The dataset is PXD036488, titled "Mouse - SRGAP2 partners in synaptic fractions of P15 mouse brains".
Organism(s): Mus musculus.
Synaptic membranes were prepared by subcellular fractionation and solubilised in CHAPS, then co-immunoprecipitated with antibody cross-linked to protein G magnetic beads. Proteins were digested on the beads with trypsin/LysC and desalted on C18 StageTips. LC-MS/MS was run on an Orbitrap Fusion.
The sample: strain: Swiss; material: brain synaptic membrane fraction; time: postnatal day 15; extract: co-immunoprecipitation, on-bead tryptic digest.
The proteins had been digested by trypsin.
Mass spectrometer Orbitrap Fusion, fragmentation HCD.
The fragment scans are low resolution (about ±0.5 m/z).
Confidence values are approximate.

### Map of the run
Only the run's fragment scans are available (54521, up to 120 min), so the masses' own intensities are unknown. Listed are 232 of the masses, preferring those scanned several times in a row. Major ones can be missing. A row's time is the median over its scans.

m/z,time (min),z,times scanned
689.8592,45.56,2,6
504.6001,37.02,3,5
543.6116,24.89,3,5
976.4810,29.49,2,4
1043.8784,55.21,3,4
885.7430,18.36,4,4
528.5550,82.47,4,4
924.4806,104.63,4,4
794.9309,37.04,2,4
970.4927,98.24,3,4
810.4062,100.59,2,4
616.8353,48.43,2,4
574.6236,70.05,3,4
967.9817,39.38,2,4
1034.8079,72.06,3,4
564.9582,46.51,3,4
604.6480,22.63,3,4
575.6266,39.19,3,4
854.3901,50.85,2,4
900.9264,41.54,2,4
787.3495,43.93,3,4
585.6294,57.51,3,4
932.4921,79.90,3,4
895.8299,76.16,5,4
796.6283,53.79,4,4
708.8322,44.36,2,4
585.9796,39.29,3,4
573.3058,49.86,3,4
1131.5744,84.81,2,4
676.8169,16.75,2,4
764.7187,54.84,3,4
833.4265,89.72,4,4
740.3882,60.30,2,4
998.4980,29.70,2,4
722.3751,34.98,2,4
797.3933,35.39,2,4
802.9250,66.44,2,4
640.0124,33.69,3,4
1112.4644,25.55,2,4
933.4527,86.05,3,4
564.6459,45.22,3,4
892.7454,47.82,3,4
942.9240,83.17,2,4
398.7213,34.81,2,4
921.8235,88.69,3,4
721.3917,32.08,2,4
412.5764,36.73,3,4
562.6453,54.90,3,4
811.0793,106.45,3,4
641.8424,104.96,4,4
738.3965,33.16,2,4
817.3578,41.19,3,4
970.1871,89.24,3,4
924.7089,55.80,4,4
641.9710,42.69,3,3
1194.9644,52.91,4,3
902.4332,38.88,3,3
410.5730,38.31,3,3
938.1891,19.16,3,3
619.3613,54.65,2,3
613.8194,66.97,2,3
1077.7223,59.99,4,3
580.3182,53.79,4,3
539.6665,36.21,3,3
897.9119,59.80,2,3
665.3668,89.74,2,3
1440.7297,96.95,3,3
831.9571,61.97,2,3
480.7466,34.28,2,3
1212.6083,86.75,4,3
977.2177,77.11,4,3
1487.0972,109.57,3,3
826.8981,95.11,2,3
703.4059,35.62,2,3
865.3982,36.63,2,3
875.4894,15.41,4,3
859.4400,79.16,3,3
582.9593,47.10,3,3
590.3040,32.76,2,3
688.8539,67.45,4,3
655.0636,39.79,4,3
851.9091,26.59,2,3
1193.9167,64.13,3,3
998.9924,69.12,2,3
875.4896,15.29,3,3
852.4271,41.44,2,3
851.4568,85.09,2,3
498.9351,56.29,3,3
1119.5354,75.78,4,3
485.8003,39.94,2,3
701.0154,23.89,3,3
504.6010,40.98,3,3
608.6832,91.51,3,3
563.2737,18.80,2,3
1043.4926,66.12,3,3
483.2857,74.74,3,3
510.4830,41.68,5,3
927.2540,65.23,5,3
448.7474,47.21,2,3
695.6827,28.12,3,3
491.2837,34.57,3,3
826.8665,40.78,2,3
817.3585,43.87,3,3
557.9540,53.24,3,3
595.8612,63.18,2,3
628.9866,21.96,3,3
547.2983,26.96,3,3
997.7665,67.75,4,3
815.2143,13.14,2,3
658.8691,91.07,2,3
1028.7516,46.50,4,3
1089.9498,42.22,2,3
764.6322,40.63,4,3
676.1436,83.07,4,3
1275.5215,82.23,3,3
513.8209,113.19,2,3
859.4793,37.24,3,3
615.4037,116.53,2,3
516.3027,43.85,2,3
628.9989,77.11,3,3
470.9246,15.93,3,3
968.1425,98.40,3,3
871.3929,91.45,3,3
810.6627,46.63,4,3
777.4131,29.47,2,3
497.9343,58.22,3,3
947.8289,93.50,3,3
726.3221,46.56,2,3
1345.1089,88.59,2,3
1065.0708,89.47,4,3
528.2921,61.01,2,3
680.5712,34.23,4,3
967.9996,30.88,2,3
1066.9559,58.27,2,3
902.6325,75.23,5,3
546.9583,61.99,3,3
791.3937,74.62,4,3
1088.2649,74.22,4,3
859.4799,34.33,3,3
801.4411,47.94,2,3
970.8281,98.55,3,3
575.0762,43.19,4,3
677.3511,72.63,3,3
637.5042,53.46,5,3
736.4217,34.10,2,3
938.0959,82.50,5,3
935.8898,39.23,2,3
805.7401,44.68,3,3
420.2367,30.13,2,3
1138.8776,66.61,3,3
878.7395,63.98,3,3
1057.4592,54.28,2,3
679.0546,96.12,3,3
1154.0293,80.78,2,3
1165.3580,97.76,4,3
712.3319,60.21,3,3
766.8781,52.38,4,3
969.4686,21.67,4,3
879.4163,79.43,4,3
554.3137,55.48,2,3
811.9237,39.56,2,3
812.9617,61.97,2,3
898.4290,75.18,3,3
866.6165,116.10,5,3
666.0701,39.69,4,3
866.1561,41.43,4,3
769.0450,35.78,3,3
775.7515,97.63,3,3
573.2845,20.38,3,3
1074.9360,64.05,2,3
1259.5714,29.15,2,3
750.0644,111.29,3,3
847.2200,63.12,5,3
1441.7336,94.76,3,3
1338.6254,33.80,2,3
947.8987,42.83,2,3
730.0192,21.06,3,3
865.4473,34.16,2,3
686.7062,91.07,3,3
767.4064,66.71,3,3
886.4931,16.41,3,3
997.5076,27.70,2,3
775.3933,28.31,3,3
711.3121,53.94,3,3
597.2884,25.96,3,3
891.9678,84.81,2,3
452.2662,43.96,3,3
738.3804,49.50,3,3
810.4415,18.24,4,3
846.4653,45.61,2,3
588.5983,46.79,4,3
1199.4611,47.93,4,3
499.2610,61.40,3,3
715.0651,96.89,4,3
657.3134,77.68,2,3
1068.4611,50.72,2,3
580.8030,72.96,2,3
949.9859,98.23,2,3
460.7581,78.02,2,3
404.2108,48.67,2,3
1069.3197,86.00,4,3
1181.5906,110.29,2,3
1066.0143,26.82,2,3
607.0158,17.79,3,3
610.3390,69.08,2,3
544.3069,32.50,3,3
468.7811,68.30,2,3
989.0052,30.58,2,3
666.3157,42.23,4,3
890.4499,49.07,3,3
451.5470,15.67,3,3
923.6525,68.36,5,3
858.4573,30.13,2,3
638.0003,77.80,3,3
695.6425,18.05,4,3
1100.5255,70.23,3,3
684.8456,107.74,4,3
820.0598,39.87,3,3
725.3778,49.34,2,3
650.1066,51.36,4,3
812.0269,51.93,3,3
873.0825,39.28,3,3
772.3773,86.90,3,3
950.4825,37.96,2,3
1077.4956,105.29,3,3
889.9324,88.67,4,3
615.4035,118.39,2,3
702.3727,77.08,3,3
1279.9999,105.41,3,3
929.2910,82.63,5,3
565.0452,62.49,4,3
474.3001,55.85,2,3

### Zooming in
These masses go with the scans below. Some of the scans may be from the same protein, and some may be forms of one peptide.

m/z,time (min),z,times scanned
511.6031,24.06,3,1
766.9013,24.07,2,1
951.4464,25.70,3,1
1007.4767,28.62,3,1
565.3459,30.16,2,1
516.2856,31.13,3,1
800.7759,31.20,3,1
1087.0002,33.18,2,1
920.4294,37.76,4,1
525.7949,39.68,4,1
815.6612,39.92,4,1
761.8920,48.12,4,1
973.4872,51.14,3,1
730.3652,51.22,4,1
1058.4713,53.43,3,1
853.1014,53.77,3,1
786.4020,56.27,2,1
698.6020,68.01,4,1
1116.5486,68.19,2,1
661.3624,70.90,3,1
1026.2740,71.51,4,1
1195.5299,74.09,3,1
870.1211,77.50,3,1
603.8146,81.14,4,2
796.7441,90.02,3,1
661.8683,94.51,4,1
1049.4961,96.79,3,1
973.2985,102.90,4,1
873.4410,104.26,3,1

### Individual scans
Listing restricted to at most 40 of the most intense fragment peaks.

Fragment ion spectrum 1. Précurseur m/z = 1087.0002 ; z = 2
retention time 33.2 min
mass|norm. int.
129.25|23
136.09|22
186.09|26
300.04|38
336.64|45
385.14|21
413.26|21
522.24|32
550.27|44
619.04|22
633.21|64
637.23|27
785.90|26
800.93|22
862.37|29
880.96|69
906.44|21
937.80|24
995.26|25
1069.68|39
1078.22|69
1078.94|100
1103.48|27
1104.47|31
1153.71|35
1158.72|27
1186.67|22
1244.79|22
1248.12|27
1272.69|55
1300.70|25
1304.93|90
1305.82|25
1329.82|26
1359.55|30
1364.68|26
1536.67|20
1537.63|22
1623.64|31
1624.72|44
Identified fragments: 1078.94 = precursor-17^2 | 880.96 = y15^2 | 1078.22 = precursor-18^2 | 633.21 = y5 | 550.27 = b5 | 300.04 = b3 | 522.24 = a5 | 1623.64 = y14 | 862.37 = y7 | 637.23 = b6 | 1103.48 = y9 | 186.09 = b2 | 1364.68 = y11 | 937.80 = y16^2 | 1537.63 = y13 13C | 385.14 = a4 | 906.44 = b9-17 | 413.26 = b4 | 1536.67 = y13
Proposed peptides: {"ANNLHSGDNFQLNDSEIER": 0.99}
From: Oxysterol-binding protein-related protein 8 (Osbpl8, B9EJ86)

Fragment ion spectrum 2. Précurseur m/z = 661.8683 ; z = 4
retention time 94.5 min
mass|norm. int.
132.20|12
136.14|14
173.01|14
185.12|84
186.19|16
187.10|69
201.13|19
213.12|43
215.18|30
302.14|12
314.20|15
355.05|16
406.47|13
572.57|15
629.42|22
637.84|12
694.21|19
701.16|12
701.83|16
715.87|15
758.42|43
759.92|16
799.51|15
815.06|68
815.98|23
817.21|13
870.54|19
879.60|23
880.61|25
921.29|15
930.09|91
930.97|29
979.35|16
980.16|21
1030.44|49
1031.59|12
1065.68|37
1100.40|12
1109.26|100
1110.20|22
Identified fragments: 1109.26 = y20^2 | 930.09 = y16^2 | 185.12 = a2 | 187.10 = y3^2 | 815.06 = y14^2 | 1030.44 = y18^2 | 213.12 = b2 | 758.42 = y13^2 | 1065.68 = y19^2 | 879.60 = y15^2 | 629.42 = b12^2 or y11^2 | 870.54 = y15-18^2 | 694.21 = y12^2 or b13^2 | 979.35 = y17^2 | 314.20 = b3
Proposed peptides: {"LVTLSATVTELEEDLGTARRDLIK with an M+1 precursor": 0.90}
From: Liprin-alpha 4 (Ppfia4, B8QI36)

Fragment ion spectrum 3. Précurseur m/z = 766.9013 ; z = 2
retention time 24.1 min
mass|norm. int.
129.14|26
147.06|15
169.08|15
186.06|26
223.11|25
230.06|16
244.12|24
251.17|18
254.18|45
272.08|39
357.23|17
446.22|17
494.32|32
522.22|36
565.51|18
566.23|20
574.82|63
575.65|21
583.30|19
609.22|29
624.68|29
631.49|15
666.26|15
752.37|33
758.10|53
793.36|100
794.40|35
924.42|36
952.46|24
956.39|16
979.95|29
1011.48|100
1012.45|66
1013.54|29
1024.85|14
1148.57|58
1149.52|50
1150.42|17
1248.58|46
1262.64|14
Identified fragments: 1011.48 = y9 | 793.36 = y7 | 1012.45 = y9 13C | 574.82 = y10^2 | 1148.57 = y10 | 758.10 = precursor-18^2 | 1149.52 = y10 13C | 254.18 = b3-18 or y2-18 | 272.08 = y2 or b3 | 924.42 = y8 | 522.22 = b5 | 794.40 = y7 13C | 609.22 = b6 | 244.12 = a3 | 566.23 = y5-17 | 583.30 = y5 | 357.23 = a4 | 446.22 = y4 | 631.49 = y11^2 or b12^2
Proposed peptides: {"ASLLHSMPLHSSPR": 0.99}
From: CLIP-associating protein 2 (Clasp2, Q8BRT1)

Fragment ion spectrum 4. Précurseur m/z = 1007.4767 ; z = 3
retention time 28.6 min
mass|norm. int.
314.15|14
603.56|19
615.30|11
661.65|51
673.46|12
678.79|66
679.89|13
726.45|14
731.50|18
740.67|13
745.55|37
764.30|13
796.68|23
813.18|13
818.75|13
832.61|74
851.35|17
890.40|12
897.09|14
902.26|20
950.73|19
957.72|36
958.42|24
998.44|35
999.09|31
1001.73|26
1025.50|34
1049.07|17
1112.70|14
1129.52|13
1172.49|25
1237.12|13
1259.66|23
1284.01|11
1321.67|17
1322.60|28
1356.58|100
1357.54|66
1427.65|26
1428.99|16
Identified fragments: 1356.58 = y14 | 832.61 = b16^2 | 1357.54 = y14 13C | 678.79 = y14^2 | 957.72 = y20^2 | 998.44 = b19^2 | 1025.50 = y11 | 999.09 = y21-18^2 | 1427.65 = y15 | 1172.49 = y12 | 851.35 = y9 | 1237.12 = y25-18^2 | 764.30 = y8 | 740.67 = b14^2 | 890.40 = b8-18
Proposed peptides: {"SSPKEELHPTASSQLAPSFSSSSSSSSGPR with an M+1 precursor": 0.55, "SSPKEELHPTASSQ[Deamidated]LAPSFSSSSSSSSGPR": 0.30, "none of these": 0.15}
The 1 Da shift has two readings: isotope or deamidation.
From: Signal-induced proliferation-associated 1-like protein 1 (Sipa1l1, Q8C0T5), if the peptide is right

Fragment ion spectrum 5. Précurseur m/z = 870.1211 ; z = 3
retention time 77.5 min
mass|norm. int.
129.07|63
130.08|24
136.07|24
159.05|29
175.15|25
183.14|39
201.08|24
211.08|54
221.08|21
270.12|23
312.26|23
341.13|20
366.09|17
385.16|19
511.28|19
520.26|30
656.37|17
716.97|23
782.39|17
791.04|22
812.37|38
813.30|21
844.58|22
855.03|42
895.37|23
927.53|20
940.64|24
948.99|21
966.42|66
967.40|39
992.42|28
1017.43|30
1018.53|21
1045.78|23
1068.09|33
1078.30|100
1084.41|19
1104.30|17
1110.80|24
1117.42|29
Identified fragments: 966.42 = b10 | 129.07 = y1-18 | 967.40 = b10 13C | 1017.43 = y9 | 159.05 = imm. W | 1110.80 = b23^2 | 270.12 = b5^2 | 895.37 = b9 | 844.58 = b18-18^2 | 221.08 = b4^2 | 511.28 = a5 | 782.39 = b8
Proposed peptides: {"[Acetyl]-AVARVDGALAPGEGSVVNWSGQGLQK": 0.90}
From: Centrosomal protein of 97 kDa (Cep97, Q9CZ62)

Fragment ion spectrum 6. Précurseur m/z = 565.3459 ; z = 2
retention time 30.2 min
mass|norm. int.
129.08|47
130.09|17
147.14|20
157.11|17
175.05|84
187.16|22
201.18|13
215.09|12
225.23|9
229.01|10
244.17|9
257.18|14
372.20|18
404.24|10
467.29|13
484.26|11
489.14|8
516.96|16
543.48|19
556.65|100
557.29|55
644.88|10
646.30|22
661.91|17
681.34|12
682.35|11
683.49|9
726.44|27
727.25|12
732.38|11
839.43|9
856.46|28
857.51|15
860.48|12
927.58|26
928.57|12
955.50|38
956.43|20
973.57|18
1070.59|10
Identified fragments: 556.65 = precursor-18^2 | 175.05 = y1 | 557.29 = precursor-17^2 | 129.08 = a1 | 955.50 = b8 | 856.46 = b7 | 726.44 = b6-17 | 646.30 = b5 | 956.43 = b8 13C | 973.57 = y8 | 372.20 = b6^2 | 157.11 = y1-18 | 857.51 = b7 13C | 257.18 = y2-17 | 467.29 = y4-17 | 727.25 = b6-17 13C | 860.48 = y7 | 484.26 = y4 | 732.38 = y6 | 839.43 = b7-17
Proposed peptides: {"RLQTFPLVR": 0.99}
From: Dynein axonemal light chain 4 (Dnal4, Q9DCM4)

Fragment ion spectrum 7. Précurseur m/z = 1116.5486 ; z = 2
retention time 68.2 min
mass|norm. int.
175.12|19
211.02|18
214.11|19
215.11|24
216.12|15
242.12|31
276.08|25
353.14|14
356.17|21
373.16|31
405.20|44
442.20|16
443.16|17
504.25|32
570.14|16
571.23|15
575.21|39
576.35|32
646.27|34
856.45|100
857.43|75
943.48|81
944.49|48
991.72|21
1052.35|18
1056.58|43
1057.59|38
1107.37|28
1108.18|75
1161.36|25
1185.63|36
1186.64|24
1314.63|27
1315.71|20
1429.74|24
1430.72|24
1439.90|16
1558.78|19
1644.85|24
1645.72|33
Identified fragments: 856.45 = y8 | 943.48 = y9 | 944.49 = y9 13C | 405.20 = y3 | 1056.58 = y10 | 575.21 = y5 | 1185.63 = y11 | 646.27 = y6 | 504.25 = y4 | 373.16 = b3 | 242.12 = b2 | 1107.37 = precursor-18^2 | 1314.63 = y12 | 276.08 = y2 | 1186.64 = y11 13C | 1429.74 = y13 | 1430.72 = y13 13C | 1644.85 = y15 | 356.17 = b3-17 | 1315.71 = y12 13C | 175.12 = y1 | 1558.78 = a14 | 214.11 = a2 | 1052.35 = y19^2 | 443.16 = b4-17 | 442.20 = b4-18 | 570.14 = b5-18
Proposed peptides: {"QLMSQSQDEELSPLAAVETR": 0.99}
From: Centrosomal protein of 97 kDa (Cep97, Q9CZ62)

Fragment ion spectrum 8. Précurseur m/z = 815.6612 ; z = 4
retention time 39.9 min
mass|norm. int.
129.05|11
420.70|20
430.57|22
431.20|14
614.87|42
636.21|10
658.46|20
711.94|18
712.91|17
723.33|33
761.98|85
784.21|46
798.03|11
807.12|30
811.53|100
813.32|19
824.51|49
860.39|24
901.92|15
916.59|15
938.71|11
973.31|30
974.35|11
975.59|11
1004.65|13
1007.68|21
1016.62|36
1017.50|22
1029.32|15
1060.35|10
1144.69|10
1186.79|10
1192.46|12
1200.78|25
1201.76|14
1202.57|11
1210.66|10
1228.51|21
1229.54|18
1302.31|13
Identified fragments: 811.53 = precursor-18^4 | 824.51 = b15^2 | 614.87 = y11^2 | 1016.62 = b19^2 | 723.33 = y6 | 807.12 = y15^2 | 973.31 = y8 or b18^2 | 1200.78 = b23^2 | 860.39 = y7 | 430.57 = y7^2 | 1007.68 = b19-18^2 | 1228.51 = y11 | 658.46 = y12^2 | 420.70 = b8^2 | 1229.54 = y11 13C | 711.94 = b13^2 | 916.59 = b17^2 | 1029.32 = b29^3 | 798.03 = y15-18^2 | 636.21 = y5 | 1210.66 = y22^2 | 1060.35 = y9
Proposed peptides: {"QGRDANPTPTRDLPQPSLSPASLHSQGFER": 0.90}
From: Oxysterol-binding protein-related protein 8 (Osbpl8, B9EJ86)

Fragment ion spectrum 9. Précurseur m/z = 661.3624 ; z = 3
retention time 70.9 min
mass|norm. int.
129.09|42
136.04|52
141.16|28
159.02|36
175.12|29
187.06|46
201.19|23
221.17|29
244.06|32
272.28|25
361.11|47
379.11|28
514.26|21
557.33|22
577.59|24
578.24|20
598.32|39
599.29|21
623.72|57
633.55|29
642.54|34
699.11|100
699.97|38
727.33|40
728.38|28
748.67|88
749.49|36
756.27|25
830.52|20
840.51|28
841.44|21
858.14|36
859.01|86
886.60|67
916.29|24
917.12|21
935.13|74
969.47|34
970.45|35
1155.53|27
Identified fragments: 935.13 = y16^2 | 886.60 = y15^2 | 623.72 = y16^3 | 159.02 = imm. W | 858.14 = y14^2 | 642.54 = y10^2 | 633.55 = y10-18^2 | 175.12 = y1 | 379.11 = y6^2 | 756.27 = y6 | 272.28 = y2 | 201.19 = y3^2 | 514.26 = y4
Proposed peptides: {"IPGSSTRLEWVEIIEPR": 0.99}
From: Rho GTPase-activating protein 39 (Arhgap39, P59281)

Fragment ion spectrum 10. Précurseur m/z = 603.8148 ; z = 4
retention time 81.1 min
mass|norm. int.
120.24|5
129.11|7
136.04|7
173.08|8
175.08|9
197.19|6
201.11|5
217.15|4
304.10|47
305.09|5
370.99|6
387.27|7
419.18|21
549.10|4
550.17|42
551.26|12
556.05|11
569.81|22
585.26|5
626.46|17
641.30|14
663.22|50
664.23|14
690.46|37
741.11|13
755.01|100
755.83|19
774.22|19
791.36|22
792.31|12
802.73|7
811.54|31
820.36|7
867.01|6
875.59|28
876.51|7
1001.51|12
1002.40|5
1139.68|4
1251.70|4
Identified fragments: 755.01 = b12^2 | 663.22 = y5 | 304.10 = y2 | 550.17 = y4 | 690.46 = b11^2 | 811.54 = b13^2 | 875.59 = b14^2 | 791.36 = y6 | 569.81 = b9^2 | 419.18 = y3 | 774.22 = y6-17 | 626.46 = b10^2 | 641.30 = b5 | 664.23 = y5 13C | 551.26 = y4 13C | 792.31 = y6 13C | 1001.51 = b8 | 175.08 = y1 | 129.11 = a1 | 136.04 = b2^2 | 1002.40 = b8 13C | 120.24 = imm. F | 1251.70 = b10
Proposed peptides: {"RLLEEFVNHIQELQIMDER": 0.99}
From: Exocyst complex component 5 (Exoc5, Q3TPX4)

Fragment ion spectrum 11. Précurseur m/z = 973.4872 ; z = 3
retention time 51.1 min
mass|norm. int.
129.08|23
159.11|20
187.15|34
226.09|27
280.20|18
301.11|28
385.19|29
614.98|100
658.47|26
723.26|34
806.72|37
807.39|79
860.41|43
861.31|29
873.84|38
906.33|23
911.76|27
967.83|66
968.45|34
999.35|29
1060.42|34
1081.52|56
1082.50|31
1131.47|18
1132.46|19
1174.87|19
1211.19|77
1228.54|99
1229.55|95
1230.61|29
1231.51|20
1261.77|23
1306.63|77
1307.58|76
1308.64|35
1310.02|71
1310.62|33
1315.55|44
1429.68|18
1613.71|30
Compared with scan 8, the neutral mass is about 341.18 Da lighter. The peaks in common include scan 8's y6, y7, y9, y11, y11^2, y12^2 and y15^2.
Identified fragments: 614.98 = y11^2 | 1228.54 = y11 | 1229.55 = y11 13C | 1306.63 = b12 | 1307.58 = b12 13C | 1310.02 = y24^2 | 967.83 = precursor-18^3 | 1081.52 = b10 | 1315.55 = y12 | 860.41 = y7 | 873.84 = y24^3 | 806.72 = y15^2 | 723.26 = y6 | 968.45 = b9 | 187.15 = b2 | 1060.42 = y9 | 1082.50 = b10 13C | 861.31 = y7 13C | 301.11 = b3 | 226.09 = y3^2 | 911.76 = y25^3 | 658.47 = y12^2 | 159.11 = a2 | 1131.47 = y10
Proposed peptides: {"DANPTPTRDLPQPSLSPASLHSQGFER": 0.99}
From: Oxysterol-binding protein-related protein 8 (Osbpl8, B9EJ86)

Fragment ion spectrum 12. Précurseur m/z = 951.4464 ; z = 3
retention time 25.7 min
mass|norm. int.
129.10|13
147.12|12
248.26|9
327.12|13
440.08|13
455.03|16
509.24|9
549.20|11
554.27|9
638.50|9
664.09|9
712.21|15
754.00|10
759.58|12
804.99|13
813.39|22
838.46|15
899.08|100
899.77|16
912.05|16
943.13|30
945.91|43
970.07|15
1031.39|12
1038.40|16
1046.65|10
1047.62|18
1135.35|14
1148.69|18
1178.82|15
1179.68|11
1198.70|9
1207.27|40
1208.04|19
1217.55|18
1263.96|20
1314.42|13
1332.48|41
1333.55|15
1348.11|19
Identified fragments: 899.08 = y27^3 | 1207.27 = y24^2 | 1263.96 = y25^2 | 1348.11 = y27^2 | 1047.62 = b22^2 | 912.05 = y18^2 | 1038.40 = y20^2 or b22-18^2 | 1178.82 = y23^2 | 838.46 = b18^2 | 1135.35 = y22^2 | 327.12 = b4 | 440.08 = b5 | 129.10 = y1-18 | 147.12 = y1 | 759.58 = y7 | 1046.65 = y10 | 754.00 = y14^2
Proposed peptides: {"ASPALGSGHHDGSGDSLEMSSLDRAQAAK": 0.90}
From: Mitochondrial import receptor subunit TOM70 (Tomm70, Q9CZW5)

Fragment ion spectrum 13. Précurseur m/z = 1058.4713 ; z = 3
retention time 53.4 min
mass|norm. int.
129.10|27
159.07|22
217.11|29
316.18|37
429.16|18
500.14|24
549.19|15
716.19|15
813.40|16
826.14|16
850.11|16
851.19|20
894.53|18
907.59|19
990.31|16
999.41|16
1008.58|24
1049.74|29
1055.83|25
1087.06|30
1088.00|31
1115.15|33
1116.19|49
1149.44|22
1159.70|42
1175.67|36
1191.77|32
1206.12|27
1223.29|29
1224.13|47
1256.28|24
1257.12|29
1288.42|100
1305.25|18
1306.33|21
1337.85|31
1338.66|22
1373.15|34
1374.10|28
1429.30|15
Identified fragments: 1288.42 = y23^2 | 316.18 = b3 | 1373.15 = y25^2 | 1337.85 = y24^2 | 1087.06 = y19^2 | 217.11 = b2 | 1223.29 = y22^2 | 500.14 = b5 | 907.59 = y16^2 | 429.16 = b4 | 850.11 = y15^2 | 549.19 = y5-18
Proposed peptides: {"SEVIAVEESGPVYDSEDELEESRGTM[Oxidation]GSR": 0.90}
From: Capping protein inhibiting regulator of actin like (Cracdl, E9Q3M9)

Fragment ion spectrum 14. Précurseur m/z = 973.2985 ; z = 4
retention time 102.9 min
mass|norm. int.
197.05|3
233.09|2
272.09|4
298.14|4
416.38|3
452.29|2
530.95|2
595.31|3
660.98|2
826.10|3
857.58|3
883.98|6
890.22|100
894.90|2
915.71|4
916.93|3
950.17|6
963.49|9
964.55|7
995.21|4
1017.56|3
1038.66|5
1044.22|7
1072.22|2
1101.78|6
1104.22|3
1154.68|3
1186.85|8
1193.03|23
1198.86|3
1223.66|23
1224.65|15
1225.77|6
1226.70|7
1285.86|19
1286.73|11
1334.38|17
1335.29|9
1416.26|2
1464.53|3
Identified fragments: 890.22 = y25^3 | 1223.66 = b11 | 1285.86 = y24^2 | 1334.38 = y25^2 | 1224.65 = b11 13C | 963.49 = b9 | 1186.85 = y22^2 | 1226.70 = y11-17 | 964.55 = b9 13C | 1044.22 = y19^2 | 1101.78 = y20^2 | 950.17 = y17^2 | 298.14 = y5^2 | 272.09 = y2 | 1464.53 = y27^2 | 1017.56 = y9 | 595.31 = y5 | 857.58 = y24^3 | 452.29 = b4 | 660.98 = b12^2
Proposed peptides: {"KPLLPSLTLPYPPTGLDTSPGESERLIPVILPPEPR": 0.90}
From: Capping protein inhibiting regulator of actin like (Cracdl, E9Q3M9)

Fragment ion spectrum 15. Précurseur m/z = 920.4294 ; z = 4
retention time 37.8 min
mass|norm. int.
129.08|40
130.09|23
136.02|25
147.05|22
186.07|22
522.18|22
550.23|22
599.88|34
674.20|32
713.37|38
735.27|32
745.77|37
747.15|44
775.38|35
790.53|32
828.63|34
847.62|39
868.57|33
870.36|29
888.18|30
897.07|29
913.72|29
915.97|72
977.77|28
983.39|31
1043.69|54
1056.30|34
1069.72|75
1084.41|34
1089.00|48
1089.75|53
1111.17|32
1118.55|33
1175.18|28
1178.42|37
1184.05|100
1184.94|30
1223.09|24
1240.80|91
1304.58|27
Identified fragments: 1184.05 = y19^2 | 1240.80 = y20^2 | 1069.72 = y17^2 | 915.97 = precursor-18^4 | 1043.69 = y26^3 | 129.08 = y1-18 | 713.37 = b13^2 or y17^3 | 599.88 = b11^2 | 1056.30 = b27^3 | 868.57 = y7 | 983.39 = y8 | 1175.18 = y19-18^2 | 1304.58 = y21^2 | 136.02 = imm. Y | 550.23 = b5 | 522.18 = a5 | 147.05 = y1 | 186.07 = b2
Proposed peptides: {"ANNLHSGDNFQLNDSEIERQHFKDQDLYSDK with an M+1 precursor": 0.90}
From: Oxysterol-binding protein-related protein 8 (Osbpl8, B9EJ86)

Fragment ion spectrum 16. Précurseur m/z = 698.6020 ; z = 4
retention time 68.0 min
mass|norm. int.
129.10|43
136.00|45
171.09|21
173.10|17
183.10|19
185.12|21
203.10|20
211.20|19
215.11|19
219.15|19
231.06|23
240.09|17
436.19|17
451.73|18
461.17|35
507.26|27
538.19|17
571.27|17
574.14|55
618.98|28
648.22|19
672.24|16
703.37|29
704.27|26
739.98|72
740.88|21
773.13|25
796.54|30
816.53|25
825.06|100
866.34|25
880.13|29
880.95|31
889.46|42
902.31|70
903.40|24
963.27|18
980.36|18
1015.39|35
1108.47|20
Identified fragments: 825.06 = y14^2 | 739.98 = y12^2 | 902.31 = b8 | 574.14 = y5 | 136.00 = imm. Y | 889.46 = y15^2 | 461.17 = y4 | 1015.39 = b9 | 796.54 = y13^2 | 880.13 = y15-18^2 | 703.37 = y6 | 618.98 = y10^2 | 773.13 = b7 | 866.34 = y7 | 903.40 = b8 13C | 231.06 = b2 or y4^2 | 1108.47 = y9 | 648.22 = b12-18^2 | 980.36 = y8 | 451.73 = b8^2
Proposed peptides: {"DDTGRVEELQGLLEKQNYELSQAR": 0.99}
From: Liprin-alpha 4 (Ppfia4, B8QI36)

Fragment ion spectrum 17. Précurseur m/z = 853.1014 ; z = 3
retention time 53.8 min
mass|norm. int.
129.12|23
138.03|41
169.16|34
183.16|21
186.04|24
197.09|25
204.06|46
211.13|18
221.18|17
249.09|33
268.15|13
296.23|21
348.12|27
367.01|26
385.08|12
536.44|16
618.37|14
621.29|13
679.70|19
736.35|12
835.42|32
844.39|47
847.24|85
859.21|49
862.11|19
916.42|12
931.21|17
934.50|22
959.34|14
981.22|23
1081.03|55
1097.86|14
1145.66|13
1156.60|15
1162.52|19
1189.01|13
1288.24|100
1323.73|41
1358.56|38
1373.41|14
Identified fragments: 847.24 = precursor-18^3 | 169.16 = b2-18 | 835.42 = y7 | 934.50 = y8 | 862.11 = b16^2 | 621.29 = y5 | 916.42 = y8-18
Proposed peptides: {"EGKEHDLSISSDSTHVTLYGLLR": 0.60, "none of these": 0.40}
From: Oxysterol-binding protein-related protein 8 (Osbpl8, B9EJ86), if the peptide is right

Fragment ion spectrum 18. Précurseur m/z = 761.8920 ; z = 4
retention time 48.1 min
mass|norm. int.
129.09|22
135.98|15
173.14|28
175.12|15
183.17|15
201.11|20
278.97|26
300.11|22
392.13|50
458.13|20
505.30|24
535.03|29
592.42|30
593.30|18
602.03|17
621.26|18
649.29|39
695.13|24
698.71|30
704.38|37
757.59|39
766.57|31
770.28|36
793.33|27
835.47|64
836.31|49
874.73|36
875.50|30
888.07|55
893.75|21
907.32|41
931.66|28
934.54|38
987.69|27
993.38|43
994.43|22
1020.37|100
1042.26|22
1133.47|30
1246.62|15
Identified fragments: 835.47 = y7 | 757.59 = precursor-18^4 | 649.29 = b11^2 | 934.54 = y8 | 704.38 = b19^3 | 874.73 = y16^2 | 592.42 = b10^2 | 535.03 = b9^2 | 931.66 = y17^2 | 987.69 = b18^2 | 893.75 = b16^2 | 458.13 = y4 | 201.11 = y3^2 | 621.26 = y5 | 135.98 = imm. Y | 175.12 = y1
Proposed peptides: {"TMVREGKEHDLSISSDSTHVTLYGLLR": 0.98}
From: Oxysterol-binding protein-related protein 8 (Osbpl8, B9EJ86)

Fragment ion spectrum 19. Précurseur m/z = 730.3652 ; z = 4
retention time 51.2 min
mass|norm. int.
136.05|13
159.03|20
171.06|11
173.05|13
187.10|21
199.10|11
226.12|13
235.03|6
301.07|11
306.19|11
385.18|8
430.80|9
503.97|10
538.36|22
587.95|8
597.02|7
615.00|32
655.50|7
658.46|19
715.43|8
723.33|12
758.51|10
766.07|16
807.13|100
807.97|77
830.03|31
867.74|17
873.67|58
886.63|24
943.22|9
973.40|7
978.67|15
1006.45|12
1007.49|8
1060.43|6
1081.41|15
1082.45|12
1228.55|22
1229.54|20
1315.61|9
The same neutral mass as scan 11, at another charge and at about the same time. Recurring here: scan 11's y6, y9, y11, y11^2, y12, y12^2, y15^2 and y24^3.
Identified fragments: 807.13 = y15^2 | 873.67 = y24^3 | 615.00 = y11^2 | 1228.55 = y11 | 538.36 = y15^3 | 187.10 = b2 | 159.03 = a2 | 1229.54 = y11 13C | 658.46 = y12^2 | 1081.41 = b10 | 226.12 = y3^2 | 723.33 = y6 | 1082.45 = b10 13C | 301.07 = b3 | 758.51 = y14^2 | 1315.61 = y12 | 430.80 = y7^2 | 1060.43 = y9
Proposed peptides: {"DANPTPTRDLPQPSLSPASLHSQGFER": 0.90}
From: Oxysterol-binding protein-related protein 8 (Osbpl8, B9EJ86)

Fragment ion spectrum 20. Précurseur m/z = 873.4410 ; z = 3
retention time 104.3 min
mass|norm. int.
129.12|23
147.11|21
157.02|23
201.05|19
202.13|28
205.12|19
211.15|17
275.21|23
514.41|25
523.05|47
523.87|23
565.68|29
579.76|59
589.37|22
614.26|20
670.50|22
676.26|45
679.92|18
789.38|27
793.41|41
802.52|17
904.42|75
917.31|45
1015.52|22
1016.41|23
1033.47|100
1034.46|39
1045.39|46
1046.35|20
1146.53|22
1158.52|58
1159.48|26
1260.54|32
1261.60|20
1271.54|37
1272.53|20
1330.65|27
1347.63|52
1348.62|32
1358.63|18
Identified fragments: 1033.47 = y9 | 904.42 = y8 | 579.76 = b10^2 | 1158.52 = b10 | 1347.63 = y12 | 523.05 = b9^2 | 1045.39 = b9 | 917.31 = b8 | 676.26 = y6 | 793.41 = b14^2 | 1034.46 = y9 13C | 1271.54 = b11 | 1260.54 = y11 | 1348.62 = y12 13C | 789.38 = y7 | 1330.65 = a12 or y12-17 | 1159.48 = b10 13C | 129.12 = y1-18 or y2-18^2 | 275.21 = y2 | 1016.41 = y9-17 | 589.37 = y5 | 1146.53 = y10 | 1015.52 = b18^2 or y9-18 | 147.11 = y1 | 1272.53 = b11 13C | 1261.60 = y11 13C | 1046.35 = b9 13C | 205.12 = a2 | 1358.63 = b12 | 679.92 = b12^2
Proposed peptides: {"TMADRNLDQLLSNLEDLSNSIQK": 0.99}
From: Coiled-coil domain-containing protein 28B (Ccdc28b, Q8CEG5)

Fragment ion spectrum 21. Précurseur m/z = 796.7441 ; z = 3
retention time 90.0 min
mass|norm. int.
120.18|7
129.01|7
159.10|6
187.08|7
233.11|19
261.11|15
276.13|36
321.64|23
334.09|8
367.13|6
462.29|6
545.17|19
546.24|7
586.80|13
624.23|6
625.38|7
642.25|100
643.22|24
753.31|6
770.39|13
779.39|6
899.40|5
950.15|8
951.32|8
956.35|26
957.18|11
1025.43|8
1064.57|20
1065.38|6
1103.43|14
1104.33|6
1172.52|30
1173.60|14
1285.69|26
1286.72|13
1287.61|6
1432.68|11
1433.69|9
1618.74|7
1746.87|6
Identified fragments: 642.25 = y6 | 276.13 = y2 | 1172.52 = b10 | 956.35 = y9 | 1285.69 = b11 | 321.64 = y6^2 | 1064.57 = y19^2 | 233.11 = a2 | 545.17 = y5 | 261.11 = b2 | 1103.43 = y10 | 1173.60 = b10 13C | 586.80 = b10^2 | 770.39 = y7 | 1286.72 = b11 13C | 1432.68 = b12 | 957.18 = y9 13C | 1433.69 = b12 13C | 950.15 = y17^2 | 1025.43 = b9-18 | 546.24 = b5 | 1618.74 = b14 | 625.38 = y6-17 | 753.31 = y7-17 | 624.23 = y6-18 | 1104.33 = y10 13C | 1746.87 = b15 | 899.40 = y8
Proposed peptides: {"FIVEGLRDLELFGEQPPGDTR": 0.99}
From: STE20-related kinase adapter protein alpha (Strada, Q3UUJ4)

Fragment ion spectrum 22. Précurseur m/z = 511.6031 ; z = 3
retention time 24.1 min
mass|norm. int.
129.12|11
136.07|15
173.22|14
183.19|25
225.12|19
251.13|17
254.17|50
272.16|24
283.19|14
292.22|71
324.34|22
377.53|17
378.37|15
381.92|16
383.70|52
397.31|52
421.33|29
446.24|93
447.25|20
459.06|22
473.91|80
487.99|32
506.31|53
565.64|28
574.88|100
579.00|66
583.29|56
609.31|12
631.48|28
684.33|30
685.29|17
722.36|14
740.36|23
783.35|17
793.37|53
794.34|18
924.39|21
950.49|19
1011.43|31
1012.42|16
Same neutral mass as scan 3, at another charge and at about the same time. Recurring here: that scan's b6, y4, y5, y7, y8, y9 and y10^2.
Identified fragments: 574.88 = y10^2 | 446.24 = y4 | 292.22 = y5^2 | 579.00 = b11-18^2 | 583.29 = y5 | 793.37 = y7 | 506.31 = y9^2 | 383.70 = y10^3 | 397.31 = y7^2 | 254.17 = y2-18 or b3-18 | 487.99 = y13^3 | 1011.43 = y9 | 421.33 = y11^3 or b12^3 | 631.48 = y11^2 or b12^2 | 272.16 = y2 or b3 | 740.36 = b7 | 459.06 = y12^3 | 924.39 = y8 | 447.25 = y4 13C | 950.49 = b9 | 794.34 = y7 13C | 1012.42 = y9 13C | 722.36 = b7-18 or y13-18^2 | 609.31 = b6
Proposed peptides: {"ASLLHSMPLHSSPR": 0.99}
From: CLIP-associating protein 2 (Clasp2, Q8BRT1)

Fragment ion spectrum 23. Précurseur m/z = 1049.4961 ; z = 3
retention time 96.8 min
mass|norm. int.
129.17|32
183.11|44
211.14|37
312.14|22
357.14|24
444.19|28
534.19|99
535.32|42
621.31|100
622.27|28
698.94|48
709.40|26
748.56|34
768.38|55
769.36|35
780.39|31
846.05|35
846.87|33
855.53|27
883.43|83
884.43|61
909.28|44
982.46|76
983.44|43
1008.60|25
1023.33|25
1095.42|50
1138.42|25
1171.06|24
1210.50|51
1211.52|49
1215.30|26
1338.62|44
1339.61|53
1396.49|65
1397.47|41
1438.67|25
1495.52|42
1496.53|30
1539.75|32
Identified fragments: 621.31 = y5 | 534.19 = y4 | 883.43 = y7 | 982.46 = y8 | 1396.49 = b12 | 768.38 = y6 | 1210.50 = y10 | 1095.42 = y9 | 1211.52 = y10 13C | 698.94 = b12^2 | 1338.62 = y11 | 909.28 = b8 | 983.44 = y8 13C | 535.32 = y4 13C | 1495.52 = b13 | 1397.47 = b12 13C | 769.36 = y6 13C | 748.56 = b13^2 | 780.39 = b7 | 1496.53 = b13 13C | 622.27 = y5 13C | 855.53 = b15^2 | 709.40 = b6 | 1023.33 = b9 | 1138.42 = b10
Proposed peptides: {"HALEEEAENDEEVLTVQDLVDFSPVYR": 0.99}
From: Exocyst complex component 6 (Exoc6, Q8R313)

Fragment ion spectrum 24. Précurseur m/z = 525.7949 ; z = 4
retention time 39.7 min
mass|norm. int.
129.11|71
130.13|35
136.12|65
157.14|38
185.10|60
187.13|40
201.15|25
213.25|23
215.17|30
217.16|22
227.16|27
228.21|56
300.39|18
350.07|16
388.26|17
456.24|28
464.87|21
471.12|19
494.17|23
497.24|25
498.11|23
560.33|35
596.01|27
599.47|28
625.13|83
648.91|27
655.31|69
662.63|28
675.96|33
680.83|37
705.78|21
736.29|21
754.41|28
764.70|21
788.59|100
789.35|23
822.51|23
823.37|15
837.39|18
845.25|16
Identified fragments: 788.59 = y15^2 | 625.13 = y18^3 | 655.31 = y7 | 228.21 = b3 | 157.14 = y1-18 | 675.96 = y13^2 | 754.41 = y8 | 456.24 = y4 | 845.25 = y16^2
Proposed peptides: {"GGLALLPKDEQSHVGAAPALR": 0.90}
From: Capping protein inhibiting regulator of actin like (Cracdl, E9Q3M9)

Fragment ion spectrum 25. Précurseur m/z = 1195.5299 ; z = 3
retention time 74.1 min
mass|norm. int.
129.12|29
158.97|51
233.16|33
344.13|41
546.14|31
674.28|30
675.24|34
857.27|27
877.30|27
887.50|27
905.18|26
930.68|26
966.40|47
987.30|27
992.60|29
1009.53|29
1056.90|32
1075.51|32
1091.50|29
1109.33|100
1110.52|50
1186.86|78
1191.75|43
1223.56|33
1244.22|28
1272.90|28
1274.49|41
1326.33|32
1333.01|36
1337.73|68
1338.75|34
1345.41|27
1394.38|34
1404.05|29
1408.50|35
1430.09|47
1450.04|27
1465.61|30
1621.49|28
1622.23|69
Identified fragments: 1430.09 = y26^2 | 966.40 = y8 | 344.13 = b4 | 1394.38 = y25^2 | 1223.56 = y11 | 546.14 = y4 | 1465.61 = y27^2 | 674.28 = y6 | 1009.53 = b20^2 | 1621.49 = y30^2 | 877.30 = y23^3
Proposed peptides: {"ASGQPQSAAASGDKAFEDWLNDDLGSYQ[Deamidated]GAQENR": 0.65, "ASGQPQSAAASGDKAFEDWLNDDLGSYQGAQEN[Deamidated]R": 0.10, "ASGQPQSAAASGDKAFEDWLNDDLGSYQGAQ[Deamidated]ENR": 0.05, "none of these": 0.20}
Too few site-determining ions to place the modification firmly.
From: ADP-ribosylation factor GTPase-activating protein 1 (Arfgap1, Q9EPJ9)

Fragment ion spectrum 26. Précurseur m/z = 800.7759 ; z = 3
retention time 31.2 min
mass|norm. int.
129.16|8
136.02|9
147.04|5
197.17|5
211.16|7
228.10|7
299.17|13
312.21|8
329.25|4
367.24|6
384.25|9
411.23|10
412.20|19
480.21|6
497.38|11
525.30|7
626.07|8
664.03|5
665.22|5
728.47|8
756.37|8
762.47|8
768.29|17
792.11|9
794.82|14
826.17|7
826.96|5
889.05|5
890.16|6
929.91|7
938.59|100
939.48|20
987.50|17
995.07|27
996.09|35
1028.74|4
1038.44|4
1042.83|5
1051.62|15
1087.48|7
Relative to scan 24, this peptide measures about 300.16 Da heavier. Shared peaks include that scan's b3. Shifted by that mass, divided by the ion's charge: that scan's y4 to 756.37 (y7 here), y13^2 to 826.17 (y16^2 here), y15^2 to 938.59 (y18^2 here), y16^2 to 995.07 (y19^2 here).
Identified fragments: 938.59 = y18^2 | 995.07 = y19^2 | 412.20 = b5 | 768.29 = y15^2 | 1051.62 = y20^2 | 794.82 = precursor-18^3 | 299.17 = b4 | 384.25 = a5 | 626.07 = y18^3 | 756.37 = y7 | 228.10 = b3 | 525.30 = b6 | 826.17 = y16^2 | 890.16 = y17^2
Proposed peptides: {"GGLALLPKDEQSHVGAAPALRGSR": 0.90}
From: Capping protein inhibiting regulator of actin like (Cracdl, E9Q3M9)

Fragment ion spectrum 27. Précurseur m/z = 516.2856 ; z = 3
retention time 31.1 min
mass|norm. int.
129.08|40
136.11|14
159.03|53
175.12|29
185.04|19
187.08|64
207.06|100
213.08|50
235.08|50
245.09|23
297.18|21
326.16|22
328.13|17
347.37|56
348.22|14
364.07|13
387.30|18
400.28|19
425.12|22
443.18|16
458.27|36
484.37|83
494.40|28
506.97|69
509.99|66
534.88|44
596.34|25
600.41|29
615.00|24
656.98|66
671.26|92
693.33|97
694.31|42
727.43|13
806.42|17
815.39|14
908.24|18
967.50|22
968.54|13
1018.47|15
Identified fragments: 207.06 = a2 | 671.26 = y6 | 484.37 = y9^2 | 656.98 = y12^2 | 235.08 = b2 | 534.88 = y10^2 | 600.41 = y11^2 | 175.12 = y1 | 967.50 = y9 | 400.28 = y7^2 | 387.30 = y3-17 | 968.54 = y9 13C
Proposed peptides: {"SFLMTPAKPAVTQR": 0.99}
From: Capping protein inhibiting regulator of actin like (Cracdl, E9Q3M9)

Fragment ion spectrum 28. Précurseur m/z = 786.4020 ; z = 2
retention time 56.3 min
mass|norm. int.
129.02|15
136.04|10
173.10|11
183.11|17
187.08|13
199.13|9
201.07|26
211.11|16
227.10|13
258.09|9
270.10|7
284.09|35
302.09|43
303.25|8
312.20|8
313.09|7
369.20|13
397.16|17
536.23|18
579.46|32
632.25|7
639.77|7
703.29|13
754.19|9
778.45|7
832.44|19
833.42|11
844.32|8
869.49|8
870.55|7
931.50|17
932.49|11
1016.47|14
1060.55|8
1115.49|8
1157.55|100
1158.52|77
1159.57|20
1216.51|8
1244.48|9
Identified fragments: 1157.55 = y10 | 1158.52 = y10 13C | 302.09 = b3 | 284.09 = b3-18 | 579.46 = y10^2 | 201.07 = b2 | 832.44 = y7 | 183.11 = b2-18 | 931.50 = y8 | 397.16 = b4-18 | 703.29 = y6 | 932.49 = y8 13C | 833.42 = y7 13C | 173.10 = a2 | 869.49 = b8 | 1060.55 = y9 | 632.25 = y5
Proposed peptides: {"AETLPEVEAELSQR": 0.99}
From: Liprin-alpha 4 (Ppfia4, B8QI36)

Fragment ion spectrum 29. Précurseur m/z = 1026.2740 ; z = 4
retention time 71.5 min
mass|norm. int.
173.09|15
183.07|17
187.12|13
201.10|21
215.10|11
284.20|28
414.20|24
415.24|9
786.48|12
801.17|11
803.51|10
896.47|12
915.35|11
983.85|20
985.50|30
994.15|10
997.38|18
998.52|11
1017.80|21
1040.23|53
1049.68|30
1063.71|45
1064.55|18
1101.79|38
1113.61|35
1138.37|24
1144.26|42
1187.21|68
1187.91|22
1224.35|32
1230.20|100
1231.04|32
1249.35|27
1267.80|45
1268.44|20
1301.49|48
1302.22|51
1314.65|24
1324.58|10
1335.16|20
Identified fragments: 1230.20 = y36^3 | 1187.21 = y35^3 | 1040.23 = y31^3 | 1301.49 = y38^3 | 1267.80 = y37^3 | 1063.71 = y32^3 | 1144.26 = y34^3 | 1113.61 = b11 or y22^2 | 985.50 = b9 or y20^2 | 1049.68 = y21^2 | 284.20 = b3-18 or y3-17 | 1249.35 = y25^2 | 414.20 = y4 | 201.10 = b2 | 1335.16 = y39^3 | 997.38 = y29^3 | 183.07 = b2-18 | 173.09 = a2 | 896.47 = b8-18 | 786.48 = y8 | 915.35 = y9 | 801.17 = b7 | 803.51 = b15^2
Proposed peptides: {"VTTLEEQLAGAHQQVSALQQGAGIRDGVAEEEGTVDLGPK": 0.90}
From: Liprin-alpha 4 (Ppfia4, B8QI36)

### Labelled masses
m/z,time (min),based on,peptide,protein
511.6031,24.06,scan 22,ASLLHSMPLHSSPR,Clasp2
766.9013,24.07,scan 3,ASLLHSMPLHSSPR,Clasp2
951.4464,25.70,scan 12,ASPALGSGHHDGSGDSLEMSSLDRAQAAK,Tomm70
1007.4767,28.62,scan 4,SSPKEELHPTASSQLAPSFSSSSSSSSGPR with an M+1 precursor (uncertain),"Sipa1l1, if the peptide is right"
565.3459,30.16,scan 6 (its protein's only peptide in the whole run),RLQTFPLVR,Dnal4 (rests on one peptide)
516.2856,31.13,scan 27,SFLMTPAKPAVTQR,Cracdl
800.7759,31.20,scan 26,GGLALLPKDEQSHVGAAPALRGSR,Cracdl
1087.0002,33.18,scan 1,ANNLHSGDNFQLNDSEIER,Osbpl8
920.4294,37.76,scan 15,ANNLHSGDNFQLNDSEIERQHFKDQDLYSDK with an M+1 precursor,Osbpl8
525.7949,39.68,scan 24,GGLALLPKDEQSHVGAAPALR,Cracdl
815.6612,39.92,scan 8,QGRDANPTPTRDLPQPSLSPASLHSQGFER,Osbpl8
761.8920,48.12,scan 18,TMVREGKEHDLSISSDSTHVTLYGLLR,Osbpl8
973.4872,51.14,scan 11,DANPTPTRDLPQPSLSPASLHSQGFER,Osbpl8
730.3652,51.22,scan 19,DANPTPTRDLPQPSLSPASLHSQGFER,Osbpl8
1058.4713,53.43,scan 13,SEVIAVEESGPVYDSEDELEESRGTM[Oxidation]GSR,Cracdl
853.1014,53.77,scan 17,EGKEHDLSISSDSTHVTLYGLLR (uncertain),"Osbpl8, if the peptide is right"
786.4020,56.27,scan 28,AETLPEVEAELSQR,Ppfia4
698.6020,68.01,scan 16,DDTGRVEELQGLLEKQNYELSQAR,Ppfia4
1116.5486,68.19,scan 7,QLMSQSQDEELSPLAAVETR,Cep97
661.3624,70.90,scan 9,IPGSSTRLEWVEIIEPR,Arhgap39
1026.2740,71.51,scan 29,VTTLEEQLAGAHQQVSALQQGAGIRDGVAEEEGTVDLGPK,Ppfia4
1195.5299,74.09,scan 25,ASGQPQSAAASGDKAFEDWLNDDLGSYQ[Deamidated]GAQENR (site uncertain),Arfgap1
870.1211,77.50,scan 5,[Acetyl]-AVARVDGALAPGEGSVVNWSGQGLQK,Cep97
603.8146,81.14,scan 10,RLLEEFVNHIQELQIMDER,Exoc5
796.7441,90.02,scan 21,FIVEGLRDLELFGEQPPGDTR,Strada
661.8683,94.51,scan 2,LVTLSATVTELEEDLGTARRDLIK with an M+1 precursor,Ppfia4
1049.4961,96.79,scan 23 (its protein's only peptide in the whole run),HALEEEAENDEEVLTVQDLVDFSPVYR,Exoc6 (rests on one peptide)
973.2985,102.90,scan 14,KPLLPSLTLPYPPTGLDTSPGESERLIPVILPPEPR,Cracdl
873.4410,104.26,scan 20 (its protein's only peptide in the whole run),TMADRNLDQLLSNLEDLSNSIQK,Ccdc28b (rests on one peptide)

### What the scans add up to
- Scans 1, 8, 11, 15, 18 and 19: 5 peptides of Oxysterol-binding protein-related protein 8 (Osbpl8, B9EJ86). These scans cover residues 47-76 and 273-330 of its 889 residues. Scan 17 may belong here too.
- Scans 2, 16, 28 and 29: 4 peptides of Liprin-alpha 4 (Ppfia4, B8QI36). These scans cover residues 179-218, 223-246, 249-272 and 361-374 of its 1187 residues.
- Scans 5 and 7: 2 peptides of Centrosomal protein of 97 kDa (Cep97, Q9CZ62). These scans cover residues 2-27 and 303-322 of its 856 residues.
- Scans 13, 14, 24, 26 and 27: 5 peptides of Capping protein inhibiting regulator of actin like (Cracdl, E9Q3M9). These scans cover residues 61-89, 926-949, 974-1009 and 1094-1107 of its 1175 residues.